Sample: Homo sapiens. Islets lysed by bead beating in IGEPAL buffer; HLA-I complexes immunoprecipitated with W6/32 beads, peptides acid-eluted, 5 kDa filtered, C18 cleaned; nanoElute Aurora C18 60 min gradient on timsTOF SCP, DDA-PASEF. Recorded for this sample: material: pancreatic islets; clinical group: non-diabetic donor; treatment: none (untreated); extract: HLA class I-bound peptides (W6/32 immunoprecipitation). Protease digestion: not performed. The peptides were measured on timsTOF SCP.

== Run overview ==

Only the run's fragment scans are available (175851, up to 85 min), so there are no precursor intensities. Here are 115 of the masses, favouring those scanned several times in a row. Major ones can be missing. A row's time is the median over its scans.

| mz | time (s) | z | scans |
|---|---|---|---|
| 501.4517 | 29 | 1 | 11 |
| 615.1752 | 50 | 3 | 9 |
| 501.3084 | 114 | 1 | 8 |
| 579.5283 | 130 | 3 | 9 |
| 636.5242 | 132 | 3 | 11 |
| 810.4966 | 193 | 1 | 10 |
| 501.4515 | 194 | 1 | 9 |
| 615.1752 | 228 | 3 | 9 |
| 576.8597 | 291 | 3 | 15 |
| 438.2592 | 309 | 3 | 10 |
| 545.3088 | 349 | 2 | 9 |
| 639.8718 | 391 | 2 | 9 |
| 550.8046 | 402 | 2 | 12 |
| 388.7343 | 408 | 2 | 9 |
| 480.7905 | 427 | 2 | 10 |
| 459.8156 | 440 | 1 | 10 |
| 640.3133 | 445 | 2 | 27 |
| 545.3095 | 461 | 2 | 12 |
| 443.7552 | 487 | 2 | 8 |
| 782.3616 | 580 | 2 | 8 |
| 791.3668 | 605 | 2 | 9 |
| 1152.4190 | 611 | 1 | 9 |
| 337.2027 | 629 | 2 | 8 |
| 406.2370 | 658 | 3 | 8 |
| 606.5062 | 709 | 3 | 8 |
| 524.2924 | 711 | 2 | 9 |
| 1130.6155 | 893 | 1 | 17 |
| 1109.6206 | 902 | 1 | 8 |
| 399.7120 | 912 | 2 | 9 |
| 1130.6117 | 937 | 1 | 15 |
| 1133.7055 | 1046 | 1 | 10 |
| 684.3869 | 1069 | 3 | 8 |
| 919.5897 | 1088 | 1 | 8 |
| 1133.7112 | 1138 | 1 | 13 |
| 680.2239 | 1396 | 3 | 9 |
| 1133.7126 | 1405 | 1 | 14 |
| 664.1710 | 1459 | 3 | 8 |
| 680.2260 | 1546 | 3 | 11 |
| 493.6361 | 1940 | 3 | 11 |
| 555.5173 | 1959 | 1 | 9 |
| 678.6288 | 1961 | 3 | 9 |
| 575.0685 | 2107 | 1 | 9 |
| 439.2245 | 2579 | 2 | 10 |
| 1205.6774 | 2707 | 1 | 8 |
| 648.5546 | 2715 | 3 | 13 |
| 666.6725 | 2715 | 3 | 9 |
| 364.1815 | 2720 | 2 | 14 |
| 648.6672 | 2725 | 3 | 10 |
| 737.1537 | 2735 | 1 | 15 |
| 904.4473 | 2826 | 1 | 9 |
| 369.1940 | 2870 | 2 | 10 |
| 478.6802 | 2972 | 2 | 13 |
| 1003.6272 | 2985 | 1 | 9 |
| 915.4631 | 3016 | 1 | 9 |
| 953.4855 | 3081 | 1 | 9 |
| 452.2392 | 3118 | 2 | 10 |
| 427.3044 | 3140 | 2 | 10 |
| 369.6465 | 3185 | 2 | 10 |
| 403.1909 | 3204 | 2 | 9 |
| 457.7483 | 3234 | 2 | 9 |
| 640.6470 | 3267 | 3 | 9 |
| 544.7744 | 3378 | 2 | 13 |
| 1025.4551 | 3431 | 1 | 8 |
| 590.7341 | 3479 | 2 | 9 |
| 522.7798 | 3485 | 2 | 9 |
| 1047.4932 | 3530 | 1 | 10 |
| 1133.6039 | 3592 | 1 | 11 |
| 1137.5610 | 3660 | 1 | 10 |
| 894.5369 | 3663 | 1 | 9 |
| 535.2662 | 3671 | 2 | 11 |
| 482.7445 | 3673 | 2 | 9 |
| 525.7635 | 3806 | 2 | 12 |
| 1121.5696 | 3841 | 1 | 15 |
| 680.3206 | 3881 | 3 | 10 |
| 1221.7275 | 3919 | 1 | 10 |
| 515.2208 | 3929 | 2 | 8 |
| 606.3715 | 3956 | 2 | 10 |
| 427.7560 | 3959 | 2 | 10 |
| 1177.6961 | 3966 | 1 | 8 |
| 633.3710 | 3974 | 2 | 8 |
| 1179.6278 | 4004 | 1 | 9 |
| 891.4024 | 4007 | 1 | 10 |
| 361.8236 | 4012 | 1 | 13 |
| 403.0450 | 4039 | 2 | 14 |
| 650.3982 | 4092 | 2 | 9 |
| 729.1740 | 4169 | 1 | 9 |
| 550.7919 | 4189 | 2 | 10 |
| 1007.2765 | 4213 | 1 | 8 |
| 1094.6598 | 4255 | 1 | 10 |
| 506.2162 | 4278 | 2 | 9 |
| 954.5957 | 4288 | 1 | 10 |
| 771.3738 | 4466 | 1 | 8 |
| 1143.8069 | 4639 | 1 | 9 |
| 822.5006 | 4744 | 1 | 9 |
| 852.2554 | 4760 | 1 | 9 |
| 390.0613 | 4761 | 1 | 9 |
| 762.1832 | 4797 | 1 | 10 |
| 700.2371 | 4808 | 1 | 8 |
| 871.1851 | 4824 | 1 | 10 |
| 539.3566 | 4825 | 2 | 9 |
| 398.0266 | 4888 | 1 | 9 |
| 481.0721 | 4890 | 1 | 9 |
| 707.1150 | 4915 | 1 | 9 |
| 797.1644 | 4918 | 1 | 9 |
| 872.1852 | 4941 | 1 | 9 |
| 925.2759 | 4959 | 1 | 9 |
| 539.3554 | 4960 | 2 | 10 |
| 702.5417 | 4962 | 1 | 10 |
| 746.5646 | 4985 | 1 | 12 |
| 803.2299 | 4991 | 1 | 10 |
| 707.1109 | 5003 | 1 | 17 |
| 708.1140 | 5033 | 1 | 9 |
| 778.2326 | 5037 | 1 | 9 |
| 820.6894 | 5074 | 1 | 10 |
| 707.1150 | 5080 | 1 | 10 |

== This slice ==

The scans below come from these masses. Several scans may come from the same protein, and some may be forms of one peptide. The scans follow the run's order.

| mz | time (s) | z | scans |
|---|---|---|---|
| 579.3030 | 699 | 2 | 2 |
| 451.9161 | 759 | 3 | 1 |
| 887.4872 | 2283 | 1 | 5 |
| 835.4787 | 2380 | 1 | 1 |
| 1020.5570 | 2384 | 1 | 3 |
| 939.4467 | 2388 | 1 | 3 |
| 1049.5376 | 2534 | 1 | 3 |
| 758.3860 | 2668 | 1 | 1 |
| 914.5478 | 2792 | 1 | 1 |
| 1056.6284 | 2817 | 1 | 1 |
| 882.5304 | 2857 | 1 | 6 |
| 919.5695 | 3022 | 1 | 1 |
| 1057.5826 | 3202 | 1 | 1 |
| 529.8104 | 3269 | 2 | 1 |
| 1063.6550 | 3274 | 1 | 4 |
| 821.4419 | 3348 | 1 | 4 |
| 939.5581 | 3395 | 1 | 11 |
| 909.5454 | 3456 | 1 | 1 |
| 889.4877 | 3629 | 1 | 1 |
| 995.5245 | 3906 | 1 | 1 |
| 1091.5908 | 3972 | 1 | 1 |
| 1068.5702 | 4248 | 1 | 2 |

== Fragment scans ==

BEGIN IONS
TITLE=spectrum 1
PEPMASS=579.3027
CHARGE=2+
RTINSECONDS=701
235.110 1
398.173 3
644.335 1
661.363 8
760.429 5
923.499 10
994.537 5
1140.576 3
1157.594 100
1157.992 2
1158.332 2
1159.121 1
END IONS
Peptide call: YAYVTERQK
Est. probability: 0.99
Also possible: none found
Protein: Probable ATP-dependent RNA helicase DDX6 (DDX6, P26196)
Fragment assignments: 235.110 b2+; 398.173 b3+; 644.335 y5-NH3+; 661.363 y5+; 760.429 y6+; 923.499 y7+; 994.537 y8+; 1157.594 precursor+

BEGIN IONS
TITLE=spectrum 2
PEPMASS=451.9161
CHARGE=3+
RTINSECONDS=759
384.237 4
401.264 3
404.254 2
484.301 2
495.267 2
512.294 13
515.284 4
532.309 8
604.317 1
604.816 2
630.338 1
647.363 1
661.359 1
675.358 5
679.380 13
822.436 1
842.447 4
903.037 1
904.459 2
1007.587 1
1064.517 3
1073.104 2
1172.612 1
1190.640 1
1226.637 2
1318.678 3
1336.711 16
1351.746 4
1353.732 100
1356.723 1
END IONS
Peptide call: RLNQYFQKEK
Est. probability: 0.99
Also possible: none found
Protein: ATP-dependent RNA helicase A (DHX9, Q08211)
Fragment assignments: 384.237 b3+; 404.254 y3+; 484.301 a4+; 495.267 b4-NH3+; 512.294 b4+; 515.284 y4-NH3+; 532.309 y4+; 604.317 b9++; 647.363 a5+; 661.359 y5-H2O+; 675.358 b5+; 679.380 y5+; 822.436 b6+; 842.447 y6+; 1353.732 precursor+

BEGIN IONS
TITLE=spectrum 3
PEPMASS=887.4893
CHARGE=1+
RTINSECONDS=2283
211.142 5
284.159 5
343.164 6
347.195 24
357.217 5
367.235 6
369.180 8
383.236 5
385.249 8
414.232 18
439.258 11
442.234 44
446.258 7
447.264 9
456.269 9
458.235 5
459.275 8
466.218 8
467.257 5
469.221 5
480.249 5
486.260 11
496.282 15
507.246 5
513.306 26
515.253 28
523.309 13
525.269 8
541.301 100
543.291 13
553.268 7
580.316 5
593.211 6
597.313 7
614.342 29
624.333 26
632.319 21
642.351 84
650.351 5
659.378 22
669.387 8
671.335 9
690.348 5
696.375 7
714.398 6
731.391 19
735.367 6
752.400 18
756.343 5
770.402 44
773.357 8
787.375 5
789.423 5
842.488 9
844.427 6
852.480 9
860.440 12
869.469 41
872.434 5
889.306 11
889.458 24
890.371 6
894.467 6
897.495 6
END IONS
Peptide call: GVVGEVTQV
Est. probability: 0.99
Also possible: none found
Protein: Protein mono-ADP-ribosyltransferase PARP12 (PARP12, Q9H0J9)
Fragment assignments: 347.195 y3+; 414.232 a5+; 442.234 b5+; 446.258 y4+; 513.306 a6+; 541.301 b6+; 624.333 b7-H2O+; 632.319 y6+; 642.351 b7+; 731.391 y7+; 752.400 b8-H2O+; 770.402 b8+; 869.469 precursor-H2O+

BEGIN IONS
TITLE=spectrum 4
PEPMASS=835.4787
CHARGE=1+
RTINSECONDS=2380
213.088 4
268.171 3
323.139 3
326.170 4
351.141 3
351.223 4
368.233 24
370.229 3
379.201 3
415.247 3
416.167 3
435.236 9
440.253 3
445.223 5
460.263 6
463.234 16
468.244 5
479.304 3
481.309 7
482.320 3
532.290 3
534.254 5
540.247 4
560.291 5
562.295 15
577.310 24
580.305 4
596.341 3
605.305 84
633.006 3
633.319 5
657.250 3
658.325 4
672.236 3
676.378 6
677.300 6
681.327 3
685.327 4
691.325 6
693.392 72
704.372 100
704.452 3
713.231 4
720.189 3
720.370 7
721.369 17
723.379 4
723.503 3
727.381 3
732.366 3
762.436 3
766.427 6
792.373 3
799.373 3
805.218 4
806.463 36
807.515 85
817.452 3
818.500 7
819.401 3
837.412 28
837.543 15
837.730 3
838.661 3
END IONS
Peptide call: AAPDLHVL
Est. probability: 0.99
Also possible: none found
Protein: F-box only protein 32 (FBXO32, Q969P5)
Fragment assignments: 213.088 int. PD; 326.170 int. PDL; 368.233 y3+; 440.253 a5+; 463.234 int. PDLH; 468.244 b5+; 481.309 y4+; 482.320 y4+ M+1; 562.295 int. PDLHV; 577.310 a6+; 596.341 y5+; 605.305 b6+; 676.378 a7+; 693.392 y6+; 704.372 b7+; 817.452 precursor-H2O+

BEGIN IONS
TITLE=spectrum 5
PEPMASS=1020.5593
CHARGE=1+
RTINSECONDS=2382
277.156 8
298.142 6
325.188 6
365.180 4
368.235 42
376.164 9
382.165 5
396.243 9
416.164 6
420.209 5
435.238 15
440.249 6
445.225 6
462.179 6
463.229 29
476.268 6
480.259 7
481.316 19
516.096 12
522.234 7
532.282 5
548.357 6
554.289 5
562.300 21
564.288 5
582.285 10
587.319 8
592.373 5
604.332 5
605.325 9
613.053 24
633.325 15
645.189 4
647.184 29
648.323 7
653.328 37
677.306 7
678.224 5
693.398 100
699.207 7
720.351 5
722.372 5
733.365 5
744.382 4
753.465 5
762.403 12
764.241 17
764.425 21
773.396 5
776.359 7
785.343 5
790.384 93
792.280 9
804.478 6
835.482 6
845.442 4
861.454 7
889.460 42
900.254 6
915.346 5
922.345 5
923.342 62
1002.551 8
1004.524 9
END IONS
Relative to scan 4, the neutral mass is about 185.08 Da heavier. Shared peaks include scan 4's y3+, y4+ and y6+. Moved by the same mass: that scan's b5+ to 653.328 (b7+ here), b6+ to 790.384 (b8+ here), b7+ to 889.460 (b9+ here).
Peptide call: GQAAPDLHVL
Est. probability: 0.99
Also possible: none found
Protein: F-box only protein 32 (FBXO32, Q969P5)
Fragment assignments: 368.235 y3+; 463.229 int. PDLH; 481.316 y4+; 522.234 b6-H2O+; 562.300 int. PDLHV; 653.328 b7+; 693.398 y6+; 762.403 a8+; 764.425 y7+; 790.384 b8+; 835.482 y8+; 861.454 a9+; 889.460 b9+; 1002.551 precursor-H2O+

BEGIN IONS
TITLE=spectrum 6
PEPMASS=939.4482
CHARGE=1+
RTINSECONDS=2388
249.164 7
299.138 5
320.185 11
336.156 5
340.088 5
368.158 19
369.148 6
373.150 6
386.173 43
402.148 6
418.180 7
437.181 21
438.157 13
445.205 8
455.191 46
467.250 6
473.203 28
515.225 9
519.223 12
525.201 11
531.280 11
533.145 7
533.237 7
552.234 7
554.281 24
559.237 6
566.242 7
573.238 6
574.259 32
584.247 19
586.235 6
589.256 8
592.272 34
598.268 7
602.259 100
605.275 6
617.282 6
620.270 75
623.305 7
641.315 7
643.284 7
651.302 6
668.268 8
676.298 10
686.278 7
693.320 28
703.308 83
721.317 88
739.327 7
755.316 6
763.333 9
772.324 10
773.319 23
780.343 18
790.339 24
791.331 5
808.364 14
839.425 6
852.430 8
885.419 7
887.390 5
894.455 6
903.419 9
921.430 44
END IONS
Peptide call: SPNSSFTSL
Est. probability: 0.99
Also possible: none found
Protein: Hematopoietically-expressed homeobox protein HHEX (HHEX, Q03014)
Fragment assignments: 299.138 b3+; 320.185 y3+; 336.156 int. SFT; 368.158 b4-H2O+; 369.148 b4-NH3+; 386.173 b4+; 445.205 a5+; 455.191 b5-H2O+; 467.250 y4+; 473.203 b5+; 533.237 int. PNSSF; 554.281 y5+; 592.272 a6+; 602.259 b6-H2O+; 620.270 b6+; 623.305 y6-H2O+; 641.315 y6+; 693.320 a7+; 703.308 b7-H2O+; 721.317 b7+; 790.339 b8-H2O+; 791.331 b8-NH3+; 808.364 b8+; 852.430 y8+; 921.430 precursor-H2O+

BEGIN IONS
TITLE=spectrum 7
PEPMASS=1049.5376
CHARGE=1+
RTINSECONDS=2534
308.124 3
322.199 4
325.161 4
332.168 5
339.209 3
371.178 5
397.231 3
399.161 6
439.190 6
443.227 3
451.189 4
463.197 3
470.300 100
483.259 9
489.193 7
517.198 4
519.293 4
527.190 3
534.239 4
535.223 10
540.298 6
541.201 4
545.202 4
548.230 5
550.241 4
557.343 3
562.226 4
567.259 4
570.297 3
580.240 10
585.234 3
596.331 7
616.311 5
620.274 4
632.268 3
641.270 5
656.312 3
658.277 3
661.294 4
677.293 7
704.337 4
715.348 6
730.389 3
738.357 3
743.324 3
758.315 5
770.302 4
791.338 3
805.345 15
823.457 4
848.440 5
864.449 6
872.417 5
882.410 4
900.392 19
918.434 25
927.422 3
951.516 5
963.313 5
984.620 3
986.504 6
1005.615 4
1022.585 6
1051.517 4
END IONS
Peptide call: GQYSGSPQLL
Est. probability: 0.99
Also possible: none found
Protein: Dedicator of cytokinesis protein 7 (DOCK7, Q96N67)
Fragment assignments: 308.124 int. YSG; 339.209 int. PQL; 470.300 y4+; 540.298 y5-NH3+; 562.226 b6-H2O+; 580.240 b6+; 677.293 b7+; 805.345 b8+; 864.449 y8+; 918.434 b9+

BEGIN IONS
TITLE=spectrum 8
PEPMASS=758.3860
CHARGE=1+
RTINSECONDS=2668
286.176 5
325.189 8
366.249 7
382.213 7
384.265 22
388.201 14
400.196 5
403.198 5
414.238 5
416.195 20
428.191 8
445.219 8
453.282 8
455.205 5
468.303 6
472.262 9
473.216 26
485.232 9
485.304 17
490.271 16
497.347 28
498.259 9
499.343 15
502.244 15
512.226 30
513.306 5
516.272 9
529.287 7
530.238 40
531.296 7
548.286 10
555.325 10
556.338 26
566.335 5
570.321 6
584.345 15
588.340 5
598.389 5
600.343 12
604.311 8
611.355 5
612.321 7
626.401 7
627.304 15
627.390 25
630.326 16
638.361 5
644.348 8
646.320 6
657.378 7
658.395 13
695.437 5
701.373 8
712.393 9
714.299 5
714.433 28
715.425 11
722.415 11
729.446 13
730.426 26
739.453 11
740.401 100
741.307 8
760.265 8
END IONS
Peptide call: GPGGFGGPL
Est. probability: 0.99
Also possible: none found
Protein: Hematopoietically-expressed homeobox protein HHEX (HHEX, Q03014)
Fragment assignments: 286.176 y3+; 325.189 y4-H2O+; 388.201 a5+; 416.195 b5+; 445.219 a6+; 455.205 b6-H2O+; 473.216 b6+; 490.271 y5+; 502.244 a7+; 512.226 b7-H2O+; 530.238 b7+; 604.311 y7+; 627.304 b8+; 701.373 y8+

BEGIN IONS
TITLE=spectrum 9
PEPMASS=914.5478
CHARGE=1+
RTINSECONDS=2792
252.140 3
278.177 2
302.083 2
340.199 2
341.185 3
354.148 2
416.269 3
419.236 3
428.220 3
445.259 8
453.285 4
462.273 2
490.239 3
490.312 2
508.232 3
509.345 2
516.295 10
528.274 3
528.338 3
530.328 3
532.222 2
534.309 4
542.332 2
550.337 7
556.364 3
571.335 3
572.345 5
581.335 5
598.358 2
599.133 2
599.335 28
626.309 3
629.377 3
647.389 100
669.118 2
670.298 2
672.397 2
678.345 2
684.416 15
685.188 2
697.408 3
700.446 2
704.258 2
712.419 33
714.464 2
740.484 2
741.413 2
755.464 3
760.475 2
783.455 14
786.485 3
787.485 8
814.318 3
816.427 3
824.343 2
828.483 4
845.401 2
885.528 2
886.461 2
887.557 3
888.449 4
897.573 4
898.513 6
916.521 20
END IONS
Peptide call: GPLPPHLAL
Est. probability: 0.99
Also possible: none found
Protein: ATP-dependent RNA helicase A (DHX9, Q08211)
Fragment assignments: 419.236 int. PHLA; 445.259 int. LPPH; 453.285 y4+; 462.273 b5+; 516.295 int. PPHLA; 550.337 y5+; 571.335 a6+; 599.335 b6+; 647.389 y6+; 684.416 a7+; 712.419 b7+; 755.464 a8+; 760.475 y7+; 783.455 b8+

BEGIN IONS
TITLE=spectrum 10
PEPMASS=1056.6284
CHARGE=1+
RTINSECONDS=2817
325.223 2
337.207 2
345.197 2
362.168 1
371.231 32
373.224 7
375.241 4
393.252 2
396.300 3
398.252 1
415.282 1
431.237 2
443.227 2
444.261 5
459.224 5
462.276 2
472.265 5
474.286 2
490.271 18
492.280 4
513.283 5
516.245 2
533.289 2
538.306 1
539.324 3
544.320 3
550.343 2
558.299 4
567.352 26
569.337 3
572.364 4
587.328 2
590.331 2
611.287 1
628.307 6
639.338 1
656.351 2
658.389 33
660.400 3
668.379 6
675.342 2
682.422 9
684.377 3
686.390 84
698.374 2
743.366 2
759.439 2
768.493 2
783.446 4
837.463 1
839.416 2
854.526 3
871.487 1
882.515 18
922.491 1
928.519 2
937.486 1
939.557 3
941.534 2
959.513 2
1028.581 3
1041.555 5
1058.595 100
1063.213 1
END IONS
Peptide call: KVFDPVPVGV
Est. probability: 0.99
Also possible: none found
Protein: ATP-dependent RNA helicase A (DHX9, Q08211)
Fragment assignments: 362.168 int. VFD; 371.231 y4+; 375.241 b3+; 393.252 int. PVPV; 459.224 int. VFDP; 462.276 a4+; 490.271 b4+; 567.352 y6+; 587.328 b5+; 658.389 a6+; 668.379 b6-H2O+; 686.390 b6+; 783.446 b7+; 854.526 a8+; 882.515 b8+; 928.519 y9+

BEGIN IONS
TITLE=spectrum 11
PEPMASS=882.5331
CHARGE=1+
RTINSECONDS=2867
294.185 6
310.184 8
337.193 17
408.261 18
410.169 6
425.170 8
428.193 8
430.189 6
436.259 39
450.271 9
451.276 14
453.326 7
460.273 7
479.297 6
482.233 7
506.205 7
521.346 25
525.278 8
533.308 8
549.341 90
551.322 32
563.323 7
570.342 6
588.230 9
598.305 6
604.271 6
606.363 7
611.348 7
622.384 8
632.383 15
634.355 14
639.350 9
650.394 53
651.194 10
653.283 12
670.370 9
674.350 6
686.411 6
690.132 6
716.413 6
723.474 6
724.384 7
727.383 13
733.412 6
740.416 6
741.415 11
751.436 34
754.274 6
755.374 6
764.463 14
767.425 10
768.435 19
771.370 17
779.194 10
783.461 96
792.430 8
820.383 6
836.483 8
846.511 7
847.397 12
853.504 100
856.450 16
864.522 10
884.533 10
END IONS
Peptide call: VPPAAITTL
Est. probability: 0.99
Also possible: none found
Protein: Dedicator of cytokinesis protein 7 (DOCK7, Q96N67)
Fragment assignments: 294.185 b3+; 337.193 int. PPAA; 408.261 a5+; 436.259 b5+; 450.271 int. PPAAI; 521.346 a6+; 549.341 b6+; 551.322 int. PPAAIT; 632.383 b7-H2O+; 650.394 b7+; 686.411 y7+; 733.412 b8-H2O+; 751.436 b8+; 783.461 y8+; 864.522 precursor-H2O+

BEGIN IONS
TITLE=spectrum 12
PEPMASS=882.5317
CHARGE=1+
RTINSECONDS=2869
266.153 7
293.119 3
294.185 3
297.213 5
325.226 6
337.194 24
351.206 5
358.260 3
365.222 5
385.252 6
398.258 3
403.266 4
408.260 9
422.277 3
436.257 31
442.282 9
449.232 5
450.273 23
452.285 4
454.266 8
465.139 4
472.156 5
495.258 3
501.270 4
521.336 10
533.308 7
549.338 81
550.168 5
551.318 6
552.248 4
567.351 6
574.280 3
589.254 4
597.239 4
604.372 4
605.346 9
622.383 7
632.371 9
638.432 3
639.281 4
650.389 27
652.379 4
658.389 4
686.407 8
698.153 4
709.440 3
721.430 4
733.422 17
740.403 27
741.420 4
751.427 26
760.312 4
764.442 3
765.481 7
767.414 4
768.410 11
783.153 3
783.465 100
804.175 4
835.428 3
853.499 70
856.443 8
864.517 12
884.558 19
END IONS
Same precursor as scan 11 and at about the same time. Recurring here: scan 11's b3+, b5+, b6+, b7+, b8+, y7+ and y8+.
Peptide call: VPPAAITTL
Est. probability: 0.99
Also possible: none found
Protein: Dedicator of cytokinesis protein 7 (DOCK7, Q96N67)
Fragment assignments: 266.153 int. PPA; 294.185 b3+; 337.194 int. PPAA; 365.222 b4+; 408.260 a5+; 436.257 b5+; 450.273 int. PPAAI; 454.266 int. PAAIT; 549.338 b6+; 551.318 int. PPAAIT; 632.371 b7-H2O+; 650.389 b7+; 686.407 y7+; 733.422 b8-H2O+; 751.427 b8+; 783.465 y8+; 864.517 precursor-H2O+

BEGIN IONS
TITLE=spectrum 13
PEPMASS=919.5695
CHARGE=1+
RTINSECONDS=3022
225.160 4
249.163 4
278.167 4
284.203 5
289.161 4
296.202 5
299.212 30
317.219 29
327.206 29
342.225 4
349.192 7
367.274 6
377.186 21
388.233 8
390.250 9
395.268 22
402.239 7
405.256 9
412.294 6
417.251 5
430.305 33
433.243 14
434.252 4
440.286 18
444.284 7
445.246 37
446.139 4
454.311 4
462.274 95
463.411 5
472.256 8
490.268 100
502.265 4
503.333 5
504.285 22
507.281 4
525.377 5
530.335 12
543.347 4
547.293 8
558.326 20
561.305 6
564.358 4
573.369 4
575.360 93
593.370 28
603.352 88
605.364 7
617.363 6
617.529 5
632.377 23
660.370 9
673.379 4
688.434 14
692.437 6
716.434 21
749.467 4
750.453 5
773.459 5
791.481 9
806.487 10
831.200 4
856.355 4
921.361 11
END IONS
Peptide call: LGGVYILGK
Est. probability: 0.99
Also possible: none found
Protein: Peroxisomal biogenesis factor 3 (PEX3, P56589)
Fragment assignments: 284.203 int. ILG; 299.212 y3-H2O+; 317.219 y3+; 327.206 b4+; 377.186 int. GGVY; 412.294 y4-H2O+; 430.305 y4+; 433.243 int. GVYI; 434.252 int. GVYI M+1; 462.274 a5+; 472.256 b5-H2O+; 490.268 b5+; 575.360 a6+; 593.370 y5+; 603.352 b6+; 688.434 a7+; 692.437 y6+; 716.434 b7+; 749.467 y7+; 773.459 b8+; 806.487 y8+

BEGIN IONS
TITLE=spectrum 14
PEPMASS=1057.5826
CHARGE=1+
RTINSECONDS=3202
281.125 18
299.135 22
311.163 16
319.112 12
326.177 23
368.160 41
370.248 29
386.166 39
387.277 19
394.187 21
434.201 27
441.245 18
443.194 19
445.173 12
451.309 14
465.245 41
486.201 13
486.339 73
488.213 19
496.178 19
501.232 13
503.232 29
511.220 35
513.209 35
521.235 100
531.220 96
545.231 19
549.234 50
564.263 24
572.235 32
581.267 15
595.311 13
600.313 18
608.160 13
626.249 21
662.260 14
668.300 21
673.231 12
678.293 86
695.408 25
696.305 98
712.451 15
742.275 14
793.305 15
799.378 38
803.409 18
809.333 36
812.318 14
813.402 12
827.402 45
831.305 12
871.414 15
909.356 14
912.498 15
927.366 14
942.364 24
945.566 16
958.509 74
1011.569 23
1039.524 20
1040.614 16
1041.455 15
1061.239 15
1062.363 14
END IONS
Peptide call: (pyro)-QAYPEVRIV
Est. probability: 0.90
Also possible: none found
Protein: ATP-dependent RNA helicase A (DHX9, Q08211)
Fragment assignments: 387.277 y3+; 443.194 b4+; 486.339 y4+; 572.235 b5+; 695.408 y6-NH3+; 712.451 y6+; 827.402 b7+

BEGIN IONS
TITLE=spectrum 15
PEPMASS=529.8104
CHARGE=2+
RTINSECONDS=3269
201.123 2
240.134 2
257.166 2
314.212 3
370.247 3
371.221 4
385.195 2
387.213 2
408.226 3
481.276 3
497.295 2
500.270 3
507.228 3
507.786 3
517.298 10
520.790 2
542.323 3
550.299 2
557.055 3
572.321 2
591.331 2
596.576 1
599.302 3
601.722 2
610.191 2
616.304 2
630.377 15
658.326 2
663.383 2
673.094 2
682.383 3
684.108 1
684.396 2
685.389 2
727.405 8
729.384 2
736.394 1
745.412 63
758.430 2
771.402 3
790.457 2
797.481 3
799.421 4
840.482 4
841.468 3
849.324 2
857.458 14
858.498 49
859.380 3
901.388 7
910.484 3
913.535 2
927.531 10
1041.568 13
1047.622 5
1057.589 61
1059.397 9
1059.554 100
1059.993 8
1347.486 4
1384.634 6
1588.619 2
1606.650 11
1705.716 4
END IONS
Peptide call: SLLDLEQKL
Est. probability: 0.99
Also possible: none found
Protein: Peroxisomal biogenesis factor 3 (PEX3, P56589)
Fragment assignments: 201.123 b2+; 314.212 b3+; 370.247 y3-H2O+; 371.221 y3-NH3+; 500.270 y4-NH3+; 517.298 y4+; 520.790 precursor-H2O++; 542.323 b5+; 630.377 y5+; 727.405 y6-H2O+; 745.412 y6+; 799.421 b7+; 840.482 y7-H2O+; 841.468 y7-NH3+; 858.498 y7+; 910.484 b8-NH3+; 927.531 b8+

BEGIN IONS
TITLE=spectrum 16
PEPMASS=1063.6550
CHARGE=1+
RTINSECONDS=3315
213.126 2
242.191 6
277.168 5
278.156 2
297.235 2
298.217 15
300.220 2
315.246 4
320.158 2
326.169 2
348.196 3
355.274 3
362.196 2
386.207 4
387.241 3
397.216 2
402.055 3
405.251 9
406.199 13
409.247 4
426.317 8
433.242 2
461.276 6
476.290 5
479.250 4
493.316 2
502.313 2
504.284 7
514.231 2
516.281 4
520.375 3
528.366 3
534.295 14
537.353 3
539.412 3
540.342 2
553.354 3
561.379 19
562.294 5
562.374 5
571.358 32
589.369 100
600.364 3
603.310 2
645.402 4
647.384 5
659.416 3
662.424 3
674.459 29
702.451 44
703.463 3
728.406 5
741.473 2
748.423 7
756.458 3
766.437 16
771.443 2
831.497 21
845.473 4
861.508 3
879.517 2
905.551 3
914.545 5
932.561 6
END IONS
Peptide call: ALLKYIETL
Est. probability: 0.90
Also possible: AILKYIETL 0.05
I/L variants: identical fragment masses.
Protein: ATP-dependent RNA helicase A (DHX9, Q08211) (or a close relative)
Fragment assignments (first sequence): 242.191 int. LK; 298.217 b3+; 355.274 int. LLK; 362.196 y3+; 405.251 int. LKY; 406.199 int. YIE; 426.317 b4+; 534.295 int. KYIE; 561.379 a5+; 562.374 a5+ M+1; 571.358 b5-H2O+; 589.369 b5+; 674.459 a6+; 702.451 b6+; 703.463 b6+ M+1; 748.423 y6-H2O+; 766.437 y6+; 831.497 b7+; 861.508 y7-H2O+; 879.517 y7+; 914.545 b8-H2O+; 932.561 b8+

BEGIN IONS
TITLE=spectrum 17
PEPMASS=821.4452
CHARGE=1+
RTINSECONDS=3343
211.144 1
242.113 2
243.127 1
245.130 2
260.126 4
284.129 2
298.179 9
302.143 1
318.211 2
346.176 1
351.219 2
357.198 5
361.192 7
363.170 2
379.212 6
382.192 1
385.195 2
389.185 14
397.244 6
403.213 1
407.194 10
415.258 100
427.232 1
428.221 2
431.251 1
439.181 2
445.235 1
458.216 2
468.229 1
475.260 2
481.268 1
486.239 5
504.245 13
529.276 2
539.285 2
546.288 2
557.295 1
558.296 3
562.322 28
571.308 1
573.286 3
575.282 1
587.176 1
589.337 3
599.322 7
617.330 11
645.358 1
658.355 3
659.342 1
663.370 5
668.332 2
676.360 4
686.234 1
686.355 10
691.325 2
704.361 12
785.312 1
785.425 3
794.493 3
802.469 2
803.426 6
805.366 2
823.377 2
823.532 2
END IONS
Peptide call: SATFPLSV
Est. probability: 0.99
Also possible: none found
Protein: Probable ATP-dependent RNA helicase DDX6 (DDX6, P26196)
Fragment assignments: 211.144 int. PL; 245.130 int. FP; 260.126 b3+; 298.179 int. PLS; 346.176 int. TFP; 389.185 b4-H2O+; 397.244 y4-H2O+; 407.194 b4+; 415.258 y4+; 486.239 b5-H2O+; 504.245 b5+; 562.322 y5+; 589.337 a6+; 599.322 b6-H2O+; 617.330 b6+; 645.358 y6-H2O+; 663.370 y6+; 676.360 a7+; 686.355 b7-H2O+; 704.361 b7+; 803.426 precursor-H2O+

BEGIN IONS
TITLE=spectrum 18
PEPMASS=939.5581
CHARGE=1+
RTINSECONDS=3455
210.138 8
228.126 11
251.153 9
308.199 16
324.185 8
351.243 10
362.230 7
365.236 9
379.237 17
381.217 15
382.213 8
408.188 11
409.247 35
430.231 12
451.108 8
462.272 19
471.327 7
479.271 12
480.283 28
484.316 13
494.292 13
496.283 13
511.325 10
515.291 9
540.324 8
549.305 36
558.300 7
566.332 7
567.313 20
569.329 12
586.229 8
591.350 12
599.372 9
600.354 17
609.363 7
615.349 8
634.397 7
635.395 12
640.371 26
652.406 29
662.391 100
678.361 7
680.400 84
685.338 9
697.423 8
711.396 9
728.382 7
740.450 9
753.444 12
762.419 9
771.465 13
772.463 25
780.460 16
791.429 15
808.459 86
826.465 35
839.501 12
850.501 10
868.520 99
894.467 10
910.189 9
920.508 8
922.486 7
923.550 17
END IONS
Peptide call: APPLTSLQL
Est. probability: 0.99
Also possible: none found
Protein: Cytoplasmic dynein 2 intermediate chain 2 (DYNC2I2, Q96EX3)
Fragment assignments: 308.199 int. PPL; 351.243 a4+; 379.237 b4+; 409.247 int. PPLT; 430.231 int. TSLQ; 462.272 b5-H2O+; 480.283 b5+; 496.283 int. PPLTS; 549.305 b6-H2O+; 567.313 b6+; 609.363 int. PPLTSL; 640.371 int. PLTSLQ; 652.406 a7+; 662.391 b7-H2O+; 680.400 b7+; 753.444 y7-H2O+; 771.465 y7+; 780.460 a8+; 791.429 b8-NH3+; 808.459 b8+; 850.501 y8-H2O+; 868.520 y8+

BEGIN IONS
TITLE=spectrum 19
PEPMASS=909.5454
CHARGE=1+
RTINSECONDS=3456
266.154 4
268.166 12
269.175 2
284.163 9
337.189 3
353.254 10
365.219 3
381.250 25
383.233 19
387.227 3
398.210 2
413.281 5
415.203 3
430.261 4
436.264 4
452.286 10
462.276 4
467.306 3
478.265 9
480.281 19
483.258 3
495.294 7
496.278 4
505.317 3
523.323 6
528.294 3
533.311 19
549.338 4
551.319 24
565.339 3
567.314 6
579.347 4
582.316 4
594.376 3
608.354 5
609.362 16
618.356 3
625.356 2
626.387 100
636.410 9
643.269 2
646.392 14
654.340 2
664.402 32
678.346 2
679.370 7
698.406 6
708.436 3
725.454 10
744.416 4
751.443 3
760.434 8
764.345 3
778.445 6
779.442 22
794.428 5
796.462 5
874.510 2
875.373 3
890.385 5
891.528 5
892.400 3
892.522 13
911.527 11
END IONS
Peptide call: PSVPVALNI
Est. probability: 0.99
Also possible: none found
Protein: ATP-dependent RNA helicase A (DHX9, Q08211)
Fragment assignments: 268.166 int. PVA; 284.163 b3+; 381.250 int. PVAL; 383.233 int. SVPV; 430.261 y4+; 452.286 a5+; 480.281 b5+; 495.294 int. PVALN; 523.323 a6+; 533.311 b6-H2O+; 551.319 b6+; 609.362 y6-NH3+; 626.387 y6+; 636.410 a7+; 646.392 b7-H2O+; 664.402 b7+; 725.454 y7+; 760.434 b8-H2O+; 778.445 b8+; 891.528 precursor-H2O+

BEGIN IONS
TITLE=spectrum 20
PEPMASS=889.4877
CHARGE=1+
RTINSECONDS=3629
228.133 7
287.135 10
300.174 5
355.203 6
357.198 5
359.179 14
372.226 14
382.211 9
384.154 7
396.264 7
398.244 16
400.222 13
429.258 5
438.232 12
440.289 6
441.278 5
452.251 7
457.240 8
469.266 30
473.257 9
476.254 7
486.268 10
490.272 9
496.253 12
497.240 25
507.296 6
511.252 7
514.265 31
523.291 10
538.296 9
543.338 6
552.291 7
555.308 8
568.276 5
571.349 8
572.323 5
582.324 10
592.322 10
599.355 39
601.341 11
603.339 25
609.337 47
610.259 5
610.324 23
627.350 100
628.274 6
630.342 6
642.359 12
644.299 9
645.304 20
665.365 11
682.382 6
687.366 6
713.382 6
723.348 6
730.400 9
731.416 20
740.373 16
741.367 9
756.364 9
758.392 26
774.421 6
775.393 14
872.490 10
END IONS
Peptide call: SAAGINLMI
Est. probability: 0.99
Also possible: none found
Protein: ATP-dependent RNA helicase A (DHX9, Q08211)
Fragment assignments: 228.133 int. IN; 287.135 b4+; 359.179 int. NLM; 372.226 a5+; 382.211 b5-H2O+; 398.244 int. GINL; 400.222 b5+; 486.268 a6+; 490.272 y4+; 496.253 b6-H2O+; 497.240 b6-NH3+; 514.265 b6+; 599.355 a7+; 609.337 b7-H2O+; 610.324 b7-NH3+; 627.350 b7+; 730.400 a8+; 731.416 y7+; 740.373 b8-H2O+; 741.367 b8-NH3+; 758.392 b8+

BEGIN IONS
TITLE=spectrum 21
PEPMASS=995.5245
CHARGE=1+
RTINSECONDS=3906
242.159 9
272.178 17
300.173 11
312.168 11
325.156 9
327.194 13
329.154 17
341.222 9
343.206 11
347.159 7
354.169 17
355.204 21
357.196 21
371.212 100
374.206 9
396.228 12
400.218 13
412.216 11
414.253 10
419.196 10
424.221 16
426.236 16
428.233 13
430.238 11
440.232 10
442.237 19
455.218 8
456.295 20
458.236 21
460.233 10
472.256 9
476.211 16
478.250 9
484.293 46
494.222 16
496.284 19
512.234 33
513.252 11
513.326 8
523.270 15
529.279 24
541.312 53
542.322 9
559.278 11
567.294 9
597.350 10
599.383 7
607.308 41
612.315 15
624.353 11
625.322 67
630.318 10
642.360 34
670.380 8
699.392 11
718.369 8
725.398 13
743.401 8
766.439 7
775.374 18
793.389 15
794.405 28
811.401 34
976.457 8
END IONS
Peptide call: ALWIGTTSF
Est. probability: 0.99
Also possible: none found
Protein: Mitochondrial import receptor subunit TOM22 homolog (TOMM22, Q9NS69)
Fragment assignments: 272.178 int. LW-CO; 300.173 int. LW; 343.206 a3+; 347.159 int. GTTS; 354.169 y3+; 357.196 int. WIG; 371.212 b3+; 455.218 y4+; 456.295 a4+; 458.236 int. WIGT; 484.293 b4+; 494.222 y5-H2O+; 512.234 y5+; 513.326 a5+; 541.312 b5+; 542.322 b5+ M+1; 607.308 y6-H2O+; 624.353 b6-H2O+; 625.322 y6+; 642.360 b6+; 725.398 b7-H2O+; 743.401 b7+; 793.389 y7-H2O+; 811.401 y7+

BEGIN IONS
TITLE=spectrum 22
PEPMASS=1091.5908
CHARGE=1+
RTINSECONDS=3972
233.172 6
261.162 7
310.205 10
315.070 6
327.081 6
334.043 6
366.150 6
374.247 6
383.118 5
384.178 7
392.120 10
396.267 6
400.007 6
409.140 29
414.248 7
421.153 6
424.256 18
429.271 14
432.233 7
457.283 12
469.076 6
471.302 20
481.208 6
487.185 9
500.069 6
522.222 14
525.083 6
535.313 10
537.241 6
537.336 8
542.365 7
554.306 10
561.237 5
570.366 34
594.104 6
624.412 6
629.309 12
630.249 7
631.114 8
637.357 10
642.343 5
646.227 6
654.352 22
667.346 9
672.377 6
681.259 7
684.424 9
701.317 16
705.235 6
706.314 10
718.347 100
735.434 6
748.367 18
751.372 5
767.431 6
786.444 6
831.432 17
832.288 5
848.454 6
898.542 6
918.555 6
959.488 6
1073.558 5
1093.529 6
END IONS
Peptide call: FLLPVINEM(ox)
Est. probability: 0.99
Also possible: none found
Protein: MORF4 family-associated protein 1-like 1 (MRFAP1L1, Q96HT8) (or a close relative)
Fragment assignments: 233.172 a2+; 261.162 b2+; 374.247 b3+; 409.140 y3+; 424.256 int. PVIN; 471.302 b4+; 522.222 y4+; 542.365 a5+; 570.366 b5+; 654.352 y6-CH4SO+; 701.317 y6-NH3+; 718.347 y6+; 767.431 y7-CH4SO+; 831.432 y7+; 1073.558 precursor-H2O+

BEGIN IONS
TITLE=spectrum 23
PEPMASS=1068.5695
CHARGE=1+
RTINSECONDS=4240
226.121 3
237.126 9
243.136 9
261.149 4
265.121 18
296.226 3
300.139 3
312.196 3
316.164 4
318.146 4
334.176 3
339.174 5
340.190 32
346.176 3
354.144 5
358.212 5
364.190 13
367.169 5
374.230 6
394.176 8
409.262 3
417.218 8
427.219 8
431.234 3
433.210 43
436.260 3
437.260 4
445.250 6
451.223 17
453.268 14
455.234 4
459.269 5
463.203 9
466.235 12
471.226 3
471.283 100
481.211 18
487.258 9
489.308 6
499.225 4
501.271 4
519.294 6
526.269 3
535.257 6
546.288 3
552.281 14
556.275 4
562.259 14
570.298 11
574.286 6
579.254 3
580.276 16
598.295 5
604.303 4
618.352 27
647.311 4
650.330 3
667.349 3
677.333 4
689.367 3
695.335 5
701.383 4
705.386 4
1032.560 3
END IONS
Peptide call: TYVSFPLEL
Est. probability: 0.99
Also possible: none found
Protein: Ubiquitin carboxyl-terminal hydrolase 22 (USP22, Q9UPT9)
Fragment assignments: 237.126 a2+; 243.136 y2-H2O+; 261.149 y2+; 265.121 b2+; 316.164 int. VSF-H2O; 334.176 int. VSF; 340.190 int. PLE; 358.212 int. FPL; 364.190 b3+; 374.230 y3+; 431.234 int. VSFP; 433.210 b4-H2O+; 445.250 int. SFPL; 451.223 b4+; 453.268 y4-H2O+; 471.283 y4+; 487.258 int. FPLE; 570.298 a5+; 580.276 b5-H2O+; 598.295 b5+; 618.352 y5+; 667.349 a6+; 677.333 b6-H2O+; 695.335 b6+; 705.386 y6+

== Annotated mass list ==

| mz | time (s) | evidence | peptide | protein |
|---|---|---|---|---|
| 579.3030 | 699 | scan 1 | YAYVTERQK | DDX6 |
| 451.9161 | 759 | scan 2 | RLNQYFQKEK | DHX9 |
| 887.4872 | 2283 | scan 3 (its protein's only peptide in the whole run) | GVVGEVTQV | PARP12 (rests on one peptide) |
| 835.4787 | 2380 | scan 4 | AAPDLHVL | FBXO32 |
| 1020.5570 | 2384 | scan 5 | GQAAPDLHVL | FBXO32 |
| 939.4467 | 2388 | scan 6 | SPNSSFTSL | HHEX |
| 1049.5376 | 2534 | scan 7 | GQYSGSPQLL | DOCK7 |
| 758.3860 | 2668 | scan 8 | GPGGFGGPL | HHEX |
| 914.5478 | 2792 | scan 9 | GPLPPHLAL | DHX9 |
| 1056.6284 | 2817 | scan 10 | KVFDPVPVGV | DHX9 |
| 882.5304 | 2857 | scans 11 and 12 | VPPAAITTL | DOCK7 |
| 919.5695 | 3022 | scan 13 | LGGVYILGK | PEX3 |
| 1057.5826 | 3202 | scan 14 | (pyro)-QAYPEVRIV | DHX9 |
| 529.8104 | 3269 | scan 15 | SLLDLEQKL | PEX3 |
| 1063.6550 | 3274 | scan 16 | ALLKYIETL | DHX9 (or a close relative) |
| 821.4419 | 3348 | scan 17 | SATFPLSV | DDX6 |
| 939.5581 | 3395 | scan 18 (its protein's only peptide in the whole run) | APPLTSLQL | DYNC2I2 (rests on one peptide) |
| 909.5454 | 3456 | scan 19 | PSVPVALNI | DHX9 |
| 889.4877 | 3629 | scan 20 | SAAGINLMI | DHX9 |
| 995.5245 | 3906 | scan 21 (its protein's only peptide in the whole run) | ALWIGTTSF | TOMM22 (rests on one peptide) |
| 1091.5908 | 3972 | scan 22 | FLLPVINEM(ox) | MRFAP1L1 (or a close relative) |
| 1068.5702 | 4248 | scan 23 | TYVSFPLEL | USP22 |

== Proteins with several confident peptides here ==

- Scans 1 and 17: 2 peptides of Probable ATP-dependent RNA helicase DDX6 (DDX6, P26196). These scans cover residues 277-284 and 313-321 of its 483 residues.
- Scans 2, 9, 10, 14, 16, 19 and 20: 7 peptides of ATP-dependent RNA helicase A (DHX9, Q08211). These scans cover residues 111-119, 184-193, 304-312, 532-540, 639-647, 697-706 and 1142-1150 of its 1270 residues. 1 of the peptides could also come from a close relative.
- Scans 4 and 5: 2 peptides of F-box only protein 32 (FBXO32, Q969P5). These scans cover residues 250-259 of its 355 residues.
- Scans 6 and 8: 2 peptides of Hematopoietically-expressed homeobox protein HHEX (HHEX, Q03014). These scans cover residues 53-61 and 92-100 of its 270 residues.
- Scans 7, 11 and 12: 2 peptides of Dedicator of cytokinesis protein 7 (DOCK7, Q96N67). These scans cover residues 25-34 and 317-325 of its 2140 residues.
- Scans 13 and 15: 2 peptides of Peroxisomal biogenesis factor 3 (PEX3, P56589). These scans cover residues 23-31 and 201-209 of its 373 residues.